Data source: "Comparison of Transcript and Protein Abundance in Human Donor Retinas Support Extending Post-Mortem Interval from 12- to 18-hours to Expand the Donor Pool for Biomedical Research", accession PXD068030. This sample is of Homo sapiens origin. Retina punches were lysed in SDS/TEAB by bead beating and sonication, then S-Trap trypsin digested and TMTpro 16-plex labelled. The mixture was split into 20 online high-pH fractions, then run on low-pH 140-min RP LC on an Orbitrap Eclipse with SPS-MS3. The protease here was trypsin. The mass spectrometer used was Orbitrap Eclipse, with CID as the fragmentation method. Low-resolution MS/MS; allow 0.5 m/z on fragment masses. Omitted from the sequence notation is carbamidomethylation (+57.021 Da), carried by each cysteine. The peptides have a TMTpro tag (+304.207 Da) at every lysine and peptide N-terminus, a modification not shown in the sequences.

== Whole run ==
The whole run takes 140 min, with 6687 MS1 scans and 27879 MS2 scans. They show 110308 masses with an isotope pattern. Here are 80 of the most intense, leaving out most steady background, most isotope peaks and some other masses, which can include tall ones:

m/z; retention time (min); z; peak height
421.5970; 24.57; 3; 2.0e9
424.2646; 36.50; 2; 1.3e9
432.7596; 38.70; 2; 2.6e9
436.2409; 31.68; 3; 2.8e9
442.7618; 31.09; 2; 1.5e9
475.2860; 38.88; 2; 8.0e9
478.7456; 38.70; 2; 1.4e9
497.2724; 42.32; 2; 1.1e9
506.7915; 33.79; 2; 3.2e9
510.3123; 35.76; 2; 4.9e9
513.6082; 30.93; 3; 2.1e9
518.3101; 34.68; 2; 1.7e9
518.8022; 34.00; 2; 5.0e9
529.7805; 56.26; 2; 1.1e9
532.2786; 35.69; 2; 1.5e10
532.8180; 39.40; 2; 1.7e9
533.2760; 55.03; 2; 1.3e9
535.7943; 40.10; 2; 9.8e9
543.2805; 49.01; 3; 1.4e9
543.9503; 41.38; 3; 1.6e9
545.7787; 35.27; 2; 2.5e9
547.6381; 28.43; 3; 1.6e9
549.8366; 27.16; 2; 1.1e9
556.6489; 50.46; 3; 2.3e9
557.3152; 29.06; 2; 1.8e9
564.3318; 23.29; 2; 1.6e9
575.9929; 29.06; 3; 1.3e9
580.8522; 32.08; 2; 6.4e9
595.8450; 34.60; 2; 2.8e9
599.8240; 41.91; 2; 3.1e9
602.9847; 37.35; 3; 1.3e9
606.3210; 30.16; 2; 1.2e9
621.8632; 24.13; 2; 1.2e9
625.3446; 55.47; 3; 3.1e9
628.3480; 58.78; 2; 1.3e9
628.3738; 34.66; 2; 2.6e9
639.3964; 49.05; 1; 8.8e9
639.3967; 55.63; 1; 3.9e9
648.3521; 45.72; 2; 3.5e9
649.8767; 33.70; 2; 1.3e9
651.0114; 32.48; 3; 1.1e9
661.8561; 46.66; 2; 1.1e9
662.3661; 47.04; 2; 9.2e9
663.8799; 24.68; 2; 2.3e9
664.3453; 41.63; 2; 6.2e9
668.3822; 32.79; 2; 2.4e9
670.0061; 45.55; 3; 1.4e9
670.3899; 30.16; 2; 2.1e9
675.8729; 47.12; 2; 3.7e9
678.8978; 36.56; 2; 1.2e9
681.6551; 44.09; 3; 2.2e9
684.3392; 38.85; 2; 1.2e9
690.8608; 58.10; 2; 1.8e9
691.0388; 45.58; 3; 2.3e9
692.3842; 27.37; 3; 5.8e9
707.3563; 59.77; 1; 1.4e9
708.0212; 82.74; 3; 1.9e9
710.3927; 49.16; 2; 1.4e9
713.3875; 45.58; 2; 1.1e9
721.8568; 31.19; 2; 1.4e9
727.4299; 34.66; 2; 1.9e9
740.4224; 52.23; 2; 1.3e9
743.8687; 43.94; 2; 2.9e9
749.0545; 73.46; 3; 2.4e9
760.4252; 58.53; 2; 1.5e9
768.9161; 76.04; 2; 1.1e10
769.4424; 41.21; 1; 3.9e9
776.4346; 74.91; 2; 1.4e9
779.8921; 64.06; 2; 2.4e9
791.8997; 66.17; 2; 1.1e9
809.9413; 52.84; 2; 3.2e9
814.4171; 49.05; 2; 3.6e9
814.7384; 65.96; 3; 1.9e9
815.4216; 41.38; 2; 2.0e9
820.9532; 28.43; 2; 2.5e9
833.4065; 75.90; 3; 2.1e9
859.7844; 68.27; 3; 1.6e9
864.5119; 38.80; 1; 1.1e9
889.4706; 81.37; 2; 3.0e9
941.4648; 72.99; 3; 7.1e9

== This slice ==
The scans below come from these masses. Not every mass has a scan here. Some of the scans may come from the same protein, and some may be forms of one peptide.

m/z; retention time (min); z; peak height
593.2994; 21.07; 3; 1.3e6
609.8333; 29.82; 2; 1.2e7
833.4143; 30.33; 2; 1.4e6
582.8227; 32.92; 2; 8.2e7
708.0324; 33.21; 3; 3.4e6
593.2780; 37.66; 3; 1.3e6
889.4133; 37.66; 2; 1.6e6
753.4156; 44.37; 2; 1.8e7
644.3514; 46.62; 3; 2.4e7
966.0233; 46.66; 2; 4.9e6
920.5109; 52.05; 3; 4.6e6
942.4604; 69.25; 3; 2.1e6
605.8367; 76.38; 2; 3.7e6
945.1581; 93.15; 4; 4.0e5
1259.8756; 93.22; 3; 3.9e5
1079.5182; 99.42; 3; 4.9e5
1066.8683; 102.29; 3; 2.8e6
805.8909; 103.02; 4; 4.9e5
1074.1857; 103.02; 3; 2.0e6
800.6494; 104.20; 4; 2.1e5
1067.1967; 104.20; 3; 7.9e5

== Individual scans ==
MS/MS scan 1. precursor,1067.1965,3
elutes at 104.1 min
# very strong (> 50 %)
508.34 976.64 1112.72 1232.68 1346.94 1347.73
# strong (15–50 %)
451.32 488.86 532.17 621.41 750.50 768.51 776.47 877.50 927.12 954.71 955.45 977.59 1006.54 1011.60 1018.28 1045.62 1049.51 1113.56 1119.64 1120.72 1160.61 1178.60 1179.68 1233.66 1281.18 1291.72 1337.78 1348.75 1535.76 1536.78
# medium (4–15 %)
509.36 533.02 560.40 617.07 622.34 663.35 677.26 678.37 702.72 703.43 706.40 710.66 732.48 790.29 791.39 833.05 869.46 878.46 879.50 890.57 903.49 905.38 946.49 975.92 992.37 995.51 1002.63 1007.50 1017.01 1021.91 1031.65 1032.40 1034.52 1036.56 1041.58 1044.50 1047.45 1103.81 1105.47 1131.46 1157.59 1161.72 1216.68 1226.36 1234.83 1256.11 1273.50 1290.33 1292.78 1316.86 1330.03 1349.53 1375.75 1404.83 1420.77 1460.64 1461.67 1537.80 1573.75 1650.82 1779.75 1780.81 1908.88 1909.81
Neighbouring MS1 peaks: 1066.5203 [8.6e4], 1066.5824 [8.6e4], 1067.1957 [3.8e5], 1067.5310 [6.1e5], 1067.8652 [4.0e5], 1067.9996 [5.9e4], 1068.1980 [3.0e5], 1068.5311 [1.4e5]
Explained peaks:
976.64	y6
508.34	y2
1112.72	b17(2+)
1232.68	b8
1346.94	b21(2+)
1178.60	y8
1119.64	b7
1535.76	b11
1006.54	b6
621.41	y3
1011.60	b15(2+)
977.59	y6+i
1233.66	b8+i
877.50	b5
1536.78	b11+i
451.32	y1
1291.72	y9
1045.62	y7-H2O
1179.68	y8+i
1337.78	b21-H2O(2+)
1120.72	b7+i
488.86	y6(2+)
776.47	b4
1281.18	b20-H2O(2+)
750.50	y4
768.51	b11(2+)
927.12	y14(2+)
1160.61	y8-H2O
890.57	b13(2+)
1007.50	b6+i
509.36	y2+i
1290.33	b20(2+)
1908.88	b14
879.50	y5
1909.81	b14+i
1779.75	b13
1292.78	y9+i
1002.63	b15-H2O(2+)
1161.72	y8-H2O+i
1780.81	b13+i
1420.77	y10
1404.83	b10
1216.68	b19-H2O(2+)
1650.82	b12
878.46	b5+i
622.34	y3+i
663.35	b3
732.48	y4-H2O
833.05	y12(2+)
Proposed peptide: NEDLTELLN(deam)GMDEELDSPEELGK
Reliability: good, 90%

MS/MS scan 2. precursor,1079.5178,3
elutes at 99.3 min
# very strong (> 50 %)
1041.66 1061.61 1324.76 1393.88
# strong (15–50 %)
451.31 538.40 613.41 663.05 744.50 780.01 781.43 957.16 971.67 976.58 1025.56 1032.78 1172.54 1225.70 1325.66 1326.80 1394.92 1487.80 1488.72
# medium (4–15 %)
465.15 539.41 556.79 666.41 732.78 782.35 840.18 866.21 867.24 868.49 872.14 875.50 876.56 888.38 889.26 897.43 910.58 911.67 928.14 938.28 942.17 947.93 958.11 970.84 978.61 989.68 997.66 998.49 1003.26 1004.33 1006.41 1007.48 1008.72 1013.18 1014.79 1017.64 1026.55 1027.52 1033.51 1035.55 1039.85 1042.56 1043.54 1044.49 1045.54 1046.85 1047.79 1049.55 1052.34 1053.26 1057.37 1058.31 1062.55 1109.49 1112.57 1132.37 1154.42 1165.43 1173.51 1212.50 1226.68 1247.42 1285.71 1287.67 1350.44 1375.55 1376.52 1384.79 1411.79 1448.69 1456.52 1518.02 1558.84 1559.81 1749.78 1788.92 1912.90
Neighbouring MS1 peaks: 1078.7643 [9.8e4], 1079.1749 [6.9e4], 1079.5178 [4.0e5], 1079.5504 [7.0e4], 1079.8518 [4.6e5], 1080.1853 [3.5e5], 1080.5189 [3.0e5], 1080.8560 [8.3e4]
Explained peaks:
1324.76	b9
1393.88	b21(2+)
1325.66	b9+i
957.16	y13(2+)
538.40	y2
1172.54	y7
1487.80	b10
1025.56	y6
663.05	b9(2+)
613.41	b8(2+)
744.50	b10(2+)
976.58	b14(2+)
451.31	y1
781.43	y4
1488.72	b10+i
780.01	b11(2+)
1225.70	b8
1558.84	b11
1285.71	y8
556.79	b7(2+)
1173.51	y7+i
1226.68	b8+i
1112.57	b7
1448.69	y9
875.50	y12(2+)
868.49	b5
840.18	y11(2+)
1559.81	b11+i
1006.41	y14(2+)
1026.55	y6+i
1912.90	y13
1749.78	y12
910.58	y5
1384.79	b21-H2O(2+)
666.41	y3
1788.92	b13
539.41	y2+i
947.93	y13-H2O(2+)
997.66	y14-H2O(2+)
Proposed peptide: SLSFEDELVYADDYIM(ox)DEDQSK
Reliability: firm, 99%

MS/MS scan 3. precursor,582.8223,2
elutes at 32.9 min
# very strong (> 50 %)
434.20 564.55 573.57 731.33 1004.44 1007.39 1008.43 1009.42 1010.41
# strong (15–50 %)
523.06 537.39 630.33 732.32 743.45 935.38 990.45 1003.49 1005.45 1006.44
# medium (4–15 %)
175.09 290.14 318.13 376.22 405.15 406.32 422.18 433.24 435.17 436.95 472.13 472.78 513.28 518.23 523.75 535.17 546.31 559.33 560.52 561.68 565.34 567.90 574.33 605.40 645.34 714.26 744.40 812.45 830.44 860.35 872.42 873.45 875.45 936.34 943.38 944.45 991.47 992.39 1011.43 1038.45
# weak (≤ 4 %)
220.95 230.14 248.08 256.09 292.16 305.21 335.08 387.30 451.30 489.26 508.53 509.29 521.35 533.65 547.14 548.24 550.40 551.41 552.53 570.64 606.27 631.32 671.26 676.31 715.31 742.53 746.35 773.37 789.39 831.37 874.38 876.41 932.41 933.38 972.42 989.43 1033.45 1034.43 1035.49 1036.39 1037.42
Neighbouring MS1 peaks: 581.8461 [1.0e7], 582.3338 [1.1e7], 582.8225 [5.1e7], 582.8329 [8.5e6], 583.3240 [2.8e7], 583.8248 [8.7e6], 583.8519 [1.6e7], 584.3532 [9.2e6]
Explained peaks:
731.33	y6
573.57	precursor-H2O(2+)
434.20	b1
990.45	b6
743.45	b4
732.32	y6+i
630.33	b3
830.44	b5
991.47	b6+i
435.17	b1+i
405.15	y3-NH3
175.09	y1
535.17	y4
518.23	y4-NH3
812.45	b5-H2O
513.28	b2-H2O
744.40	b4+i
422.18	y3
631.32	b3+i
972.42	b6-H2O
831.37	b5+i
335.08	y2
Proposed peptide: EPVLSCR
Reliability: firm, 98%

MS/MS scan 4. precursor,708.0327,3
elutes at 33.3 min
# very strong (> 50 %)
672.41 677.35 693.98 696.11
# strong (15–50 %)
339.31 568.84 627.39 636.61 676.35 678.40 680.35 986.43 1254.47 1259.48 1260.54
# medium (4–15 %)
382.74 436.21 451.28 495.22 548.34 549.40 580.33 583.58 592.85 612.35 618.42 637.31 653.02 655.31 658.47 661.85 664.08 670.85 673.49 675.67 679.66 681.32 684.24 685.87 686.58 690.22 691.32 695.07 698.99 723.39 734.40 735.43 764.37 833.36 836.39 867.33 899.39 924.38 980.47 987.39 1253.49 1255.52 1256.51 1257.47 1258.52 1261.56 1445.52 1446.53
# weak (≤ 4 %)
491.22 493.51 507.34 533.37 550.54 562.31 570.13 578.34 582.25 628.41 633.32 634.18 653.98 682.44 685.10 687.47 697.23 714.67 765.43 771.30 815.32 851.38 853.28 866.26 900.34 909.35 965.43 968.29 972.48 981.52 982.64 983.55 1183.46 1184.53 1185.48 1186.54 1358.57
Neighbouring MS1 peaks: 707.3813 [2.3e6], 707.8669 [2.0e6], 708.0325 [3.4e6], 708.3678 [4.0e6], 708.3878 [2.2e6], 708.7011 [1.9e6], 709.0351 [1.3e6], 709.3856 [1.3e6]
Explained peaks:
677.35	y3
339.31	y3(2+)
627.39	b9-H2O(2+)
676.35	y10(2+)
986.43	b6
636.61	b9(2+)
678.40	y3+i
568.84	y8(2+)
670.85	b10-H2O(2+)
451.28	y1
764.37	y4
1445.52	b11
592.85	b8(2+)
899.39	b5
612.35	y9(2+)
580.33	y2
684.24	b3
987.39	b6+i
1446.53	b11+i
1184.53	b8
562.31	y2-H2O
900.34	b5+i
685.10	b3+i
851.38	y5
771.30	b4
1358.57	b10
1185.48	b8+i
765.43	y4+i
Proposed peptide: EYSSQSPTSSSPEK
Reliability: firm, 99%

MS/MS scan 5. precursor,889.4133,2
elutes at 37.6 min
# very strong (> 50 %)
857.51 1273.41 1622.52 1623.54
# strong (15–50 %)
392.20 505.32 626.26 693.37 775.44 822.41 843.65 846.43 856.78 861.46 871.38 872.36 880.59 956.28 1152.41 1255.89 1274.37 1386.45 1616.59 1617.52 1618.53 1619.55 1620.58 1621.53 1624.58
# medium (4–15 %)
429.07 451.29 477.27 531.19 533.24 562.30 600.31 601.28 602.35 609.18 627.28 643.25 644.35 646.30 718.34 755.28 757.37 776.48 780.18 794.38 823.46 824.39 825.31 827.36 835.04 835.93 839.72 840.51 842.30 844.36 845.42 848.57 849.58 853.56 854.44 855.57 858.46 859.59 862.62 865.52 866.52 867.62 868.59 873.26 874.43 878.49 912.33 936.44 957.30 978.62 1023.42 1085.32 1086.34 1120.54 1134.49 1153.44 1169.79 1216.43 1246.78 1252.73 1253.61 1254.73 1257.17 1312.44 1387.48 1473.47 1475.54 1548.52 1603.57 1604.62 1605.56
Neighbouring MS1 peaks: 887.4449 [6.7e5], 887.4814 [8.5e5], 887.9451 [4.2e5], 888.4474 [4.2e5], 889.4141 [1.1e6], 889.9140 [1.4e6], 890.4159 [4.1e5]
Explained peaks:
1273.41	y10
626.26	y4
956.28	y7
1152.41	b8
822.41	b5
1386.45	y11
1274.37	y10+i
392.20	b1
505.32	b2
693.37	b4
880.59	precursor-H2O(2+)
1387.48	y11+i
1216.43	y9
936.44	b6
1603.57	b11
1085.32	y8
562.30	b3
842.30	y6
957.30	y7+i
1312.44	b9
1153.44	b8+i
1475.54	b10
1023.42	b7
823.46	b5+i
627.28	y4+i
1604.62	b11+i
1086.34	y8+i
755.28	y5
609.18	y4-NH3
477.27	a2
1134.49	b8-H2O
794.38	a5
Proposed peptide: SIGMENSECYQR
Reliability: firm, 99%

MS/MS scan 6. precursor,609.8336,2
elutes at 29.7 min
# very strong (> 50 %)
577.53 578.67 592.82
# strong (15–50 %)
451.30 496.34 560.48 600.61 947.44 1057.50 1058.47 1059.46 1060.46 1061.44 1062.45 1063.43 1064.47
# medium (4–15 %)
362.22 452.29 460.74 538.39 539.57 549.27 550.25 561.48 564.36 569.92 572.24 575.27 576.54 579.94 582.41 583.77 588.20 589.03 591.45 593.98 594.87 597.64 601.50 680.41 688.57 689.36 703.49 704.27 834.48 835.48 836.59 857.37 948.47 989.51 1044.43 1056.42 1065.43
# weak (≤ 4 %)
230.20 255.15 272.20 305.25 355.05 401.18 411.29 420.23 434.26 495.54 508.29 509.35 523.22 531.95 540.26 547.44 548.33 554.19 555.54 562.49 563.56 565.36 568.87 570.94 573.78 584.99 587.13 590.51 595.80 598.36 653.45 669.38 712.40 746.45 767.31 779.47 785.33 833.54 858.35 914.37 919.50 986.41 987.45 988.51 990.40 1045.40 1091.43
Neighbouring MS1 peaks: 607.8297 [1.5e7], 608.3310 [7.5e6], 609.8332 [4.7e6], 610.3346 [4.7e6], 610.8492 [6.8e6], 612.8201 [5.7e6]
Explained peaks: -
Proposed peptide: unknown

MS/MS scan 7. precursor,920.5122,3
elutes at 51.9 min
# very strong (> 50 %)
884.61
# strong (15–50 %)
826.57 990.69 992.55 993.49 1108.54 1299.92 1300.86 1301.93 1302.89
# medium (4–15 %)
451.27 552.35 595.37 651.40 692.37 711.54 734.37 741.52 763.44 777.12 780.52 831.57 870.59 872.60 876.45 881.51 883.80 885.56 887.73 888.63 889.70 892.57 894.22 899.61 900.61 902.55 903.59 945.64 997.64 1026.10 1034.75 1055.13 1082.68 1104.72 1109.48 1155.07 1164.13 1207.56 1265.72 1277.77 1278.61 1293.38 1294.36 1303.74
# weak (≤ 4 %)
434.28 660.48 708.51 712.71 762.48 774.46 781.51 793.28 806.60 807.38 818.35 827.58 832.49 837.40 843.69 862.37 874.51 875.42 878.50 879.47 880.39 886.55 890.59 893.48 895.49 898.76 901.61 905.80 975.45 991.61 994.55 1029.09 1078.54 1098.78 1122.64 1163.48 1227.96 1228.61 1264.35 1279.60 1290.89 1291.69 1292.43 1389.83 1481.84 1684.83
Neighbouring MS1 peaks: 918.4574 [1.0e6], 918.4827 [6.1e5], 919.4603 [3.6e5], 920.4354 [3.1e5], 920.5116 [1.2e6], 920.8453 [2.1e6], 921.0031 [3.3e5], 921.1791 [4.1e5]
Explained peaks:
884.61	b11(2+)
992.55	y6
826.57	y10(2+)
990.69	b13(2+)
1108.54	b7
780.52	y4
741.52	y8(2+)
777.12	y9(2+)
1278.61	b9
1104.72	b15(2+)
451.27	y1
1055.13	b14(2+)
1109.48	b7+i
552.35	y2
1207.56	b8
763.44	y4-NH3
1034.75	y14(2+)
692.37	b3
651.40	y3
1279.60	b9+i
880.39	b5
781.51	y4+i
762.48	y4-H2O
862.37	b5-H2O
895.49	y5
1481.84	y8
793.28	b4
878.50	y5-NH3
Proposed peptide: EEETSIDVAGKPN(deam)EVTK
Reliability: firm, 99%

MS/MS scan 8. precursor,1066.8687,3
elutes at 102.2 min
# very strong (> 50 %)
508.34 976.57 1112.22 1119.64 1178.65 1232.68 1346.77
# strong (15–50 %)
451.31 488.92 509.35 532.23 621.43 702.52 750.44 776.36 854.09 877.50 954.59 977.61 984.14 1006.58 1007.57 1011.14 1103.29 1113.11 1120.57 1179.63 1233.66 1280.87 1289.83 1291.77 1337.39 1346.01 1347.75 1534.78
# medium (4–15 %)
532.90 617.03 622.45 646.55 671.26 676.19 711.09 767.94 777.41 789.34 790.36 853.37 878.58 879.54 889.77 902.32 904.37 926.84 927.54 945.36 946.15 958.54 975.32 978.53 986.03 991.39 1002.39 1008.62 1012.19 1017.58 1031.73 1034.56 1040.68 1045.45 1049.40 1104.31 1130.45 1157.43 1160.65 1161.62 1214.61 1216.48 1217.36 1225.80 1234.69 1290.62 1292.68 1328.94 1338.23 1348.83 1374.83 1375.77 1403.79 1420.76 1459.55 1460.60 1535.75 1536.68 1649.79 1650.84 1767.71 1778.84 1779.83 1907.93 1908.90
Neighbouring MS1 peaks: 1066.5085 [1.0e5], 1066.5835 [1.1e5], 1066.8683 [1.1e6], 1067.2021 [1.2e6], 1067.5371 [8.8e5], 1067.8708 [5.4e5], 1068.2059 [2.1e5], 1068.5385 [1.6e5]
Compared with scan 1, the neutral mass is about 0.98 Da lighter. Recurring here: that scan's y4, y5, y6, y6(2+), y8, y9, y10 and y14(2+).
Explained peaks:
508.34	y2
976.57	y6
1346.77	b9
1112.22	b17(2+)
1232.68	b8
1178.65	y8
1119.64	b7
1006.58	b6
1233.66	b8+i
702.52	b10(2+)
621.43	y3
977.61	y6+i
1347.75	b9+i
1346.01	b21(2+)
954.59	b14(2+)
1534.78	b11
1011.14	b15(2+)
984.14	y15(2+)
776.36	b4
750.44	y4
877.50	b5
488.92	y6(2+)
451.31	y1
1179.63	y8+i
1120.57	b7+i
1289.83	b20(2+)
1291.77	y9
509.35	y2+i
1007.57	b6+i
1535.75	b11+i
1160.65	b18(2+) or y8-H2O
767.94	b11(2+)
879.54	y5
1778.84	b13
1907.93	b14
926.84	y14(2+)
1040.68	y16(2+)
1403.79	b10
1649.79	b12
1374.83	b22(2+)
1292.68	y9+i
1420.76	y10
878.58	b5+i
958.54	y6-H2O
617.03	b8(2+)
1908.90	b14+i
1650.84	b12+i
1779.83	b13+i
711.09	y10(2+)
646.55	y9(2+)
945.36	b14-H2O(2+)
777.41	b4+i
1031.73	y16-H2O(2+)
1214.61	b8-H2O
622.45	y3+i
Proposed peptide: NEDLTELLNGMDEELDSPEELGK
Reliability: firm, 99%

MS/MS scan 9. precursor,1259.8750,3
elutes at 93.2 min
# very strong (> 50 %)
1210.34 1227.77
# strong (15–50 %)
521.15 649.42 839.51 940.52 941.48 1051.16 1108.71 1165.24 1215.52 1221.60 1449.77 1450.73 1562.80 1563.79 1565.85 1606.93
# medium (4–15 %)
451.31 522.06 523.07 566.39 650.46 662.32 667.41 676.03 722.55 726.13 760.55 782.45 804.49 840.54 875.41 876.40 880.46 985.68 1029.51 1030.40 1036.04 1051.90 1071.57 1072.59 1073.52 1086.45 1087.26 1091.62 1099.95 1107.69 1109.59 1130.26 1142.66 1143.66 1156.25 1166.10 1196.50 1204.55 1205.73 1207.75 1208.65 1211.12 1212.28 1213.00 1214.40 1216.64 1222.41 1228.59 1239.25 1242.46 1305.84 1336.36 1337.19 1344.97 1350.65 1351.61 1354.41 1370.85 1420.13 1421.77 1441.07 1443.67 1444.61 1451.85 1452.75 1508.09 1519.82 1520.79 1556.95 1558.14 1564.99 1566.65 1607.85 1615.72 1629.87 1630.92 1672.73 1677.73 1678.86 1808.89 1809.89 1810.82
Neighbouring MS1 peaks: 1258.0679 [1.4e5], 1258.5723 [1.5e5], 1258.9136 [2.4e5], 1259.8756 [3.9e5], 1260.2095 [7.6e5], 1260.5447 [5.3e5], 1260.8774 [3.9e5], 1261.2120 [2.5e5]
Explained peaks:
940.52	y6
649.42	b3
1108.71	y17(2+)
1221.60	b8
1165.24	y18(2+)
839.51	y5
1562.80	b11
1563.79	b11+i
1450.73	b10+i
1449.77	b10
1606.93	b26(2+)
941.48	y6+i
1051.16	y16(2+)
1071.57	y7
1222.41	b8+i
1204.55	b8-NH3
875.41	b5
985.68	y15(2+)
1212.28	b19-H3PO4(2+)
1808.89	b13
1350.65	b9
1072.59	y7+i
1443.67	y11
1809.89	b13+i
1142.66	y8
840.54	y5+i
1205.73	b8-NH3+i
1351.61	b9+i
876.40	b5+i
667.41	y3
1107.69	b7
566.39	y2
1444.61	y11+i
1143.66	y8+i
782.45	y4
1196.50	b18(2+)
1370.85	b22-H3PO4(2+)
451.31	y1
Proposed peptide: MNVPETMNEVLDMS(ph)DDEGEDAMTGDTDK
Reliability: firm, 99%

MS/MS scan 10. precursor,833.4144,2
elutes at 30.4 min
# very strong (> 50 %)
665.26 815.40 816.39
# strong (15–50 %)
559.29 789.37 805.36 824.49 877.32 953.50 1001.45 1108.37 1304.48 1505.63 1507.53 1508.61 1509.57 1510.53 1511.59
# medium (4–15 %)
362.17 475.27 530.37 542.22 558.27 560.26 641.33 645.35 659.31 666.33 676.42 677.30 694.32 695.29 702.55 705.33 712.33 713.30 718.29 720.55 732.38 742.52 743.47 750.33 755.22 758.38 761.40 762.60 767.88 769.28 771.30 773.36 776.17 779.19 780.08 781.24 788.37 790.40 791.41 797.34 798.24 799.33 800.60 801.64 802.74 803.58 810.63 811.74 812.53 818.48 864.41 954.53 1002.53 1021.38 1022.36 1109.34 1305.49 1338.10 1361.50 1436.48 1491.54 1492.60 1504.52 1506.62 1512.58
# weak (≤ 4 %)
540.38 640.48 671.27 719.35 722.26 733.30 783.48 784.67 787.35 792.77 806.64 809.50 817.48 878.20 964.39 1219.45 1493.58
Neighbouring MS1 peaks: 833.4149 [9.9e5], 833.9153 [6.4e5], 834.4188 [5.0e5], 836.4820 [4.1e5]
Explained peaks:
665.26	y6
1001.45	b8
789.37	b6
824.49	precursor-H2O(2+)
1304.48	y13
1108.37	y11
877.32	y8
1021.38	y10
1002.53	b8+i
645.35	b4
558.27	b3
666.33	y6+i
790.40	b6+i
362.17	b1
1305.49	y13+i
1109.34	y11+i
771.30	b6-H2O
530.37	a3
761.40	a6
1022.36	y10+i
1491.54	b13
1492.60	b13+i
964.39	y9
878.20	y8+i
1219.45	b10
540.38	b3-H2O
Proposed peptide: GPVSGSPDSMNASR
Reliability: firm, 99%

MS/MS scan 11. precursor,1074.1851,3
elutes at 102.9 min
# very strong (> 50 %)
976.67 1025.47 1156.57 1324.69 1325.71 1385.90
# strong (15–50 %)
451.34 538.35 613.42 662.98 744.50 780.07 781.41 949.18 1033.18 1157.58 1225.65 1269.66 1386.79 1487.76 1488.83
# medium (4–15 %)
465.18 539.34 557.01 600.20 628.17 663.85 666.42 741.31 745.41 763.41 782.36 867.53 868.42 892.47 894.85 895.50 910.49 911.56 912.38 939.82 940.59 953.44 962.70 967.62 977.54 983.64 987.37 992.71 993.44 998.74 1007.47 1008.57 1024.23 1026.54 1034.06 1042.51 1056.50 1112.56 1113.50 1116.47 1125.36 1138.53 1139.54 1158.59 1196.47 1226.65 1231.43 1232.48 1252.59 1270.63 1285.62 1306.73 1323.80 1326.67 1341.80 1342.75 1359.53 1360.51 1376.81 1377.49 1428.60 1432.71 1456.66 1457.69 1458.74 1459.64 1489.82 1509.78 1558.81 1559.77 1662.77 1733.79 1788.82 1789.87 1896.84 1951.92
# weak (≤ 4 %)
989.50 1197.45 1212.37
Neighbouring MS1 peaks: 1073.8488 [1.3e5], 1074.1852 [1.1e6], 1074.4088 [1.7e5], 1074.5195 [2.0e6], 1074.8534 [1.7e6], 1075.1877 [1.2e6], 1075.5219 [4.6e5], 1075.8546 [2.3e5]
Compared with scan 2, this peptide measures about 16.00 Da lighter. Shared peaks include that scan's b13, b14(2+), y1, y2, y3, y4, y5 and y6. Moved by the same mass, divided by the ion's charge: scan 2's b21(2+) to 1385.90, y7 to 1156.57, y8 to 1269.66, y9 to 1432.71, y12 to 1733.79.
Explained peaks:
1324.69	b9
1156.57	y7
1385.90	b21(2+)
976.67	b14(2+)
1325.71	b9+i
1025.47	y6
1033.18	b15(2+)
662.98	b9(2+)
1487.76	b10
538.35	y2
744.50	b10(2+)
780.07	b11(2+)
781.41	y4
613.42	b8(2+)
1157.58	y7+i
1225.65	b8
949.18	y13(2+)
451.34	y1
1269.66	y8
1488.83	b10+i
1558.81	b11
666.42	y3
1026.54	y6+i
910.49	y5
1112.56	b7
557.01	b7(2+)
1138.53	y7-H2O
1559.77	b11+i
1662.77	y11
894.85	b13(2+)
1270.63	y8+i
868.42	b5
1226.65	b8+i
539.34	y2+i
983.64	b6
1007.47	y6-H2O
782.36	y4+i
1432.71	y9
911.56	y5+i
867.53	y12(2+)
1951.92	b14
1788.82	b13
1789.87	b13+i
1733.79	y12
763.41	y4-H2O
1113.50	b7+i
1896.84	y13
892.47	y5-H2O
1252.59	y8-NH3
989.50	y14-H2O(2+)
Proposed peptide: SLSFEDELVYADDYIMDEDQSK
Reliability: firm, 99%

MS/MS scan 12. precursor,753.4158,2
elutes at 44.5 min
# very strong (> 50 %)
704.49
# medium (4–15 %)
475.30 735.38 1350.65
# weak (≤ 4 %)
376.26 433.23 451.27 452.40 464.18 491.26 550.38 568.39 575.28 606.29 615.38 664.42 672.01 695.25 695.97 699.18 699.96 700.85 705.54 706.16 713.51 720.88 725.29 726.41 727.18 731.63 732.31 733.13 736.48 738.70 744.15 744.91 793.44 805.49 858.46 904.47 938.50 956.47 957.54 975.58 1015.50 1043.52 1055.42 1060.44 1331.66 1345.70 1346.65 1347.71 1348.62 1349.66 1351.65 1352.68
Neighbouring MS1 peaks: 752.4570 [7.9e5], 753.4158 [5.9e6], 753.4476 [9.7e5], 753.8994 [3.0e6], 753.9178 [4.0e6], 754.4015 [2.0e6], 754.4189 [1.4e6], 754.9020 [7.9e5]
Explained peaks:
704.49	precursor-H3PO4(2+)
550.38	y2
713.51	b3
451.27	y1
695.25	b3-H2O
956.47	b5
858.46	b5-H3PO4
615.38	b3-H3PO4
452.40	y1+i
957.54	b6-H3PO4
975.58	y6-H3PO4
Proposed peptide: QIS(ph)QDVK
Reliability: tentative, 45%
Other contenders: anything else (tentative, 55%)

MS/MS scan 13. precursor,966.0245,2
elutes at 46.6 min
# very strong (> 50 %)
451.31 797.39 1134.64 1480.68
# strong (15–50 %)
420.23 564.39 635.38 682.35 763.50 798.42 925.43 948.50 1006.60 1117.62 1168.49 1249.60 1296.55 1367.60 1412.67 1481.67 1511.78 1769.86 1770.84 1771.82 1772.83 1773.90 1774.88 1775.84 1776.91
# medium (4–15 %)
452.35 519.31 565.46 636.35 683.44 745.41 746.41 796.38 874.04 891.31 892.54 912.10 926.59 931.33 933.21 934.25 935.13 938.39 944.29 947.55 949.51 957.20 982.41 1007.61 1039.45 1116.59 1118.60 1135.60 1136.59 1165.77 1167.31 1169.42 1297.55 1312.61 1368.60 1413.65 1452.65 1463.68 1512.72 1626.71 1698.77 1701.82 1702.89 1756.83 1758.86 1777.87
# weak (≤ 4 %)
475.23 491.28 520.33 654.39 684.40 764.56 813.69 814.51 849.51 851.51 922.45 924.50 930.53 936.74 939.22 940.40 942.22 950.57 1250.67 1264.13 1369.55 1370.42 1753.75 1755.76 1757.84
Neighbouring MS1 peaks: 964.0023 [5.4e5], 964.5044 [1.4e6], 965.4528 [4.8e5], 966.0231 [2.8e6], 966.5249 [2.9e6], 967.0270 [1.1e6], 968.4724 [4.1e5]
Explained peaks:
797.39	b4
1134.64	y8
1480.68	b11
451.31	y1
1367.60	b10
1117.62	y8-NH3
925.43	b5
1006.60	y7
1296.55	b9
1412.67	y10
420.23	b1
1511.78	y11
1168.49	b8
1249.60	y9
564.39	y2
1481.67	b11+i
682.35	b3
635.38	y3
763.50	y4
798.42	b4+i
519.31	b2
1368.60	b10+i
1116.59	y8-H2O
949.51	y6
1135.60	y8+i
982.41	b6
1039.45	b7
1007.61	y7+i
746.41	y4-NH3
1512.72	y11+i
1297.55	b9+i
926.59	b5+i
1118.60	y8-NH3+i
1413.65	y10+i
1463.68	b11-NH3
452.35	y1+i
892.54	y5
1169.42	b8+i
745.41	y4-H2O
636.35	y3+i
565.46	y2+i
683.44	b3+i
1250.67	y9+i
491.28	a2
654.39	a3
950.57	y6+i
475.23	y6(2+)
764.56	y4+i
520.33	b2+i
Proposed peptide: DVYDQGGEQAIK
Reliability: firm, 99%

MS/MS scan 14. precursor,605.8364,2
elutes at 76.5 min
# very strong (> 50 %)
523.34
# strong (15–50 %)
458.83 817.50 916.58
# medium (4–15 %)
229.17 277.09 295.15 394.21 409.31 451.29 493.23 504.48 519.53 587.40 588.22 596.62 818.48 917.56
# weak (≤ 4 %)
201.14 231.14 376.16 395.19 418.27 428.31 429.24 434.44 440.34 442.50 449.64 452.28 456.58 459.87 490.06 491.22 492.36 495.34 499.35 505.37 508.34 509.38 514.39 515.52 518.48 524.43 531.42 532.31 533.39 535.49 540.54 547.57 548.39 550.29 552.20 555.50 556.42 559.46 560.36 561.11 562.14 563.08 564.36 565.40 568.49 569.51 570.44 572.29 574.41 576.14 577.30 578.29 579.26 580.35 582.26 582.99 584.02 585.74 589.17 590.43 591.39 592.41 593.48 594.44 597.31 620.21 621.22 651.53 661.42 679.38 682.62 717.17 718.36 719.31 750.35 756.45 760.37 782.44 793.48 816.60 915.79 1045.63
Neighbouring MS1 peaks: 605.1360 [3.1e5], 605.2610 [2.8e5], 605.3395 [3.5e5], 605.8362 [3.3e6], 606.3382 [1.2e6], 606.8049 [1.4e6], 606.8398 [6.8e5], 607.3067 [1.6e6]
Explained peaks:
916.58	b6
817.50	b5
277.09	y2-H2O
917.56	b6+i
295.15	y2
504.48	a2
596.62	precursor-H2O(2+)
818.48	b5+i
394.21	y3
493.23	y4
1045.63	b7
514.39	b2-H2O
679.38	y6
376.16	y3-H2O
718.36	b4
395.19	y3+i
719.31	b4+i
Proposed peptide: LNEGVVEF
Reliability: firm, 99%

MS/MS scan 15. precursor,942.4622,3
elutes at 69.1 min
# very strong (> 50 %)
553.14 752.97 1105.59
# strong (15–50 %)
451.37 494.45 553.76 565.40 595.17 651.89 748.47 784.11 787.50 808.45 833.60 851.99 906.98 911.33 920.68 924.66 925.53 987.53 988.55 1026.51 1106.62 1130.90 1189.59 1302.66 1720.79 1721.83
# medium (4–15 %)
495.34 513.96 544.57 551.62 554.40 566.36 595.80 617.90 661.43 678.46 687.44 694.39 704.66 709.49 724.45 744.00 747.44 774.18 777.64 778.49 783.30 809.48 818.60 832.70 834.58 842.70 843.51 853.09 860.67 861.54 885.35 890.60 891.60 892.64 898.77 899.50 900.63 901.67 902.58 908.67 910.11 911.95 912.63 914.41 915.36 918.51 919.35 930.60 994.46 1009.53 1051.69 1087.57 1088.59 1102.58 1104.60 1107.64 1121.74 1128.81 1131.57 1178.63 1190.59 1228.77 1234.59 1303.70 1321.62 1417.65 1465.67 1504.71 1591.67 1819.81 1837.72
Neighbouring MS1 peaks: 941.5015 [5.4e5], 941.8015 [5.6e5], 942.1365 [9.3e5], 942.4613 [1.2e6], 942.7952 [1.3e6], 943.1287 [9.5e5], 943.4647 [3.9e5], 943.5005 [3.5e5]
Explained peaks:
1105.59	y7
752.97	b10(2+)
553.14	y7(2+)
1720.79	b12
851.99	b12-H2O(2+)
651.89	b8(2+)
1106.62	y7+i
565.40	y2
808.45	y4
451.37	y1
787.50	b11-H2O(2+)
1721.83	b12+i
748.47	b4
1026.51	b6
1302.66	b8
1130.90	b17(2+)
1189.59	b7
1417.65	b9
694.39	y3
617.90	y8(2+)
709.49	b9(2+)
1234.59	y8
1088.59	y7-NH3
566.36	y2+i
1504.71	b10
809.48	y4+i
744.00	b10-H2O(2+)
1591.67	b11
661.43	y9(2+)
1190.59	b7+i
1321.62	y9
Proposed peptide: SENIYDYLDSSEPAENENK
Reliability: firm, 99%

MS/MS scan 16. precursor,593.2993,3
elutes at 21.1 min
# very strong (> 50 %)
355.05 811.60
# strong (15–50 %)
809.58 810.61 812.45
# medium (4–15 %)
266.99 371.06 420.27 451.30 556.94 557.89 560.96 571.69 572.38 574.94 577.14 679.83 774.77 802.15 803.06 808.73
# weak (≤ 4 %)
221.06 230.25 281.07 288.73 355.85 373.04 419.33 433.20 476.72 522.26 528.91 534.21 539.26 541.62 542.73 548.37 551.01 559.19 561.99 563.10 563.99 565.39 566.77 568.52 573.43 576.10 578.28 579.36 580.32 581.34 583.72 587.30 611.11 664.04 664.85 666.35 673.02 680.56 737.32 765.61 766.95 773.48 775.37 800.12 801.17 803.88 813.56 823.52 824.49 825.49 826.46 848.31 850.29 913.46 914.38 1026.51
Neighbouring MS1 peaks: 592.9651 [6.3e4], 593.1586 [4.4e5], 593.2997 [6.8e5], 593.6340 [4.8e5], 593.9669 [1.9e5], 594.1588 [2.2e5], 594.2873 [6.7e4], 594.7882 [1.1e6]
Explained peaks:
679.83	y9(2+)
451.30	y1
420.27	b1
579.36	y3
826.46	y5
666.35	y4
913.46	y6
580.32	y3+i
914.38	y6+i
Proposed peptide: DRCESCSGAK
Reliability: firm, 99%

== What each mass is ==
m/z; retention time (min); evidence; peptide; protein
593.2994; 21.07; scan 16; DRCESCSGAK; DNAJA4
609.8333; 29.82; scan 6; no label; -
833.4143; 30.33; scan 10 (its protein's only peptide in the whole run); GPVSGSPDSMNASR; IKBKB (rests on one peptide)
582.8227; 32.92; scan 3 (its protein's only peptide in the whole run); EPVLSCR; CNTFR (rests on one peptide)
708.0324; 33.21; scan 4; EYSSQSPTSSSPEK; ANK3
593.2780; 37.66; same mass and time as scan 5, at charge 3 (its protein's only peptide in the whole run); SIGMENSECYQR; MFSD4A (rests on one peptide)
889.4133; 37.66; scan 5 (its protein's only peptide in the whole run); SIGMENSECYQR; MFSD4A (rests on one peptide)
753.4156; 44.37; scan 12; QIS(ph)QDVK (only a guess); AMPD2, if the peptide is right
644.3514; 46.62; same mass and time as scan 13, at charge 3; DVYDQGGEQAIK; DNAJA4
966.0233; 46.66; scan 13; DVYDQGGEQAIK; DNAJA4
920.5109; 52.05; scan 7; EEETSIDVAGKPN(deam)EVTK; SLC16A1
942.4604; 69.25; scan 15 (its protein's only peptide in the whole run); SENIYDYLDSSEPAENENK; PRUNE2 (rests on one peptide)
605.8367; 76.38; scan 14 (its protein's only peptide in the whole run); LNEGVVEF; SRSF5 (rests on one peptide)
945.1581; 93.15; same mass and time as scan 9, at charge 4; MNVPETMNEVLDMS(ph)DDEGEDAMTGDTDK; a variant or close relative of ANK3
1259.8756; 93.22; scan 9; MNVPETMNEVLDMS(ph)DDEGEDAMTGDTDK; a variant or close relative of ANK3
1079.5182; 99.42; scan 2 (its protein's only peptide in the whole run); SLSFEDELVYADDYIM(ox)DEDQSK; ESRRG (rests on one peptide)
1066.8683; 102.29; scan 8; NEDLTELLNGMDEELDSPEELGK; ANK3
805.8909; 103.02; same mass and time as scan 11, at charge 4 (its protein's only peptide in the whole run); SLSFEDELVYADDYIMDEDQSK; ESRRG (rests on one peptide)
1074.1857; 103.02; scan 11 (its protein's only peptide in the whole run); SLSFEDELVYADDYIMDEDQSK; ESRRG (rests on one peptide)
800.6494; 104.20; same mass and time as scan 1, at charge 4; NEDLTELLN(deam)GMDEELDSPEELGK; ANK3
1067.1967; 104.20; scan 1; NEDLTELLN(deam)GMDEELDSPEELGK; ANK3

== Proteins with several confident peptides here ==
- Scans 1, 4, 8 and 9: 3 peptides of Ankyrin-3 (ANK3, Q12955) or of its close relatives.
- Scans 13 and 16: 2 peptides of DnaJ homolog subfamily A member 4 (DNAJA4, Q8WW22). These scans cover residues 62-73 and 192-201 of its 397 residues.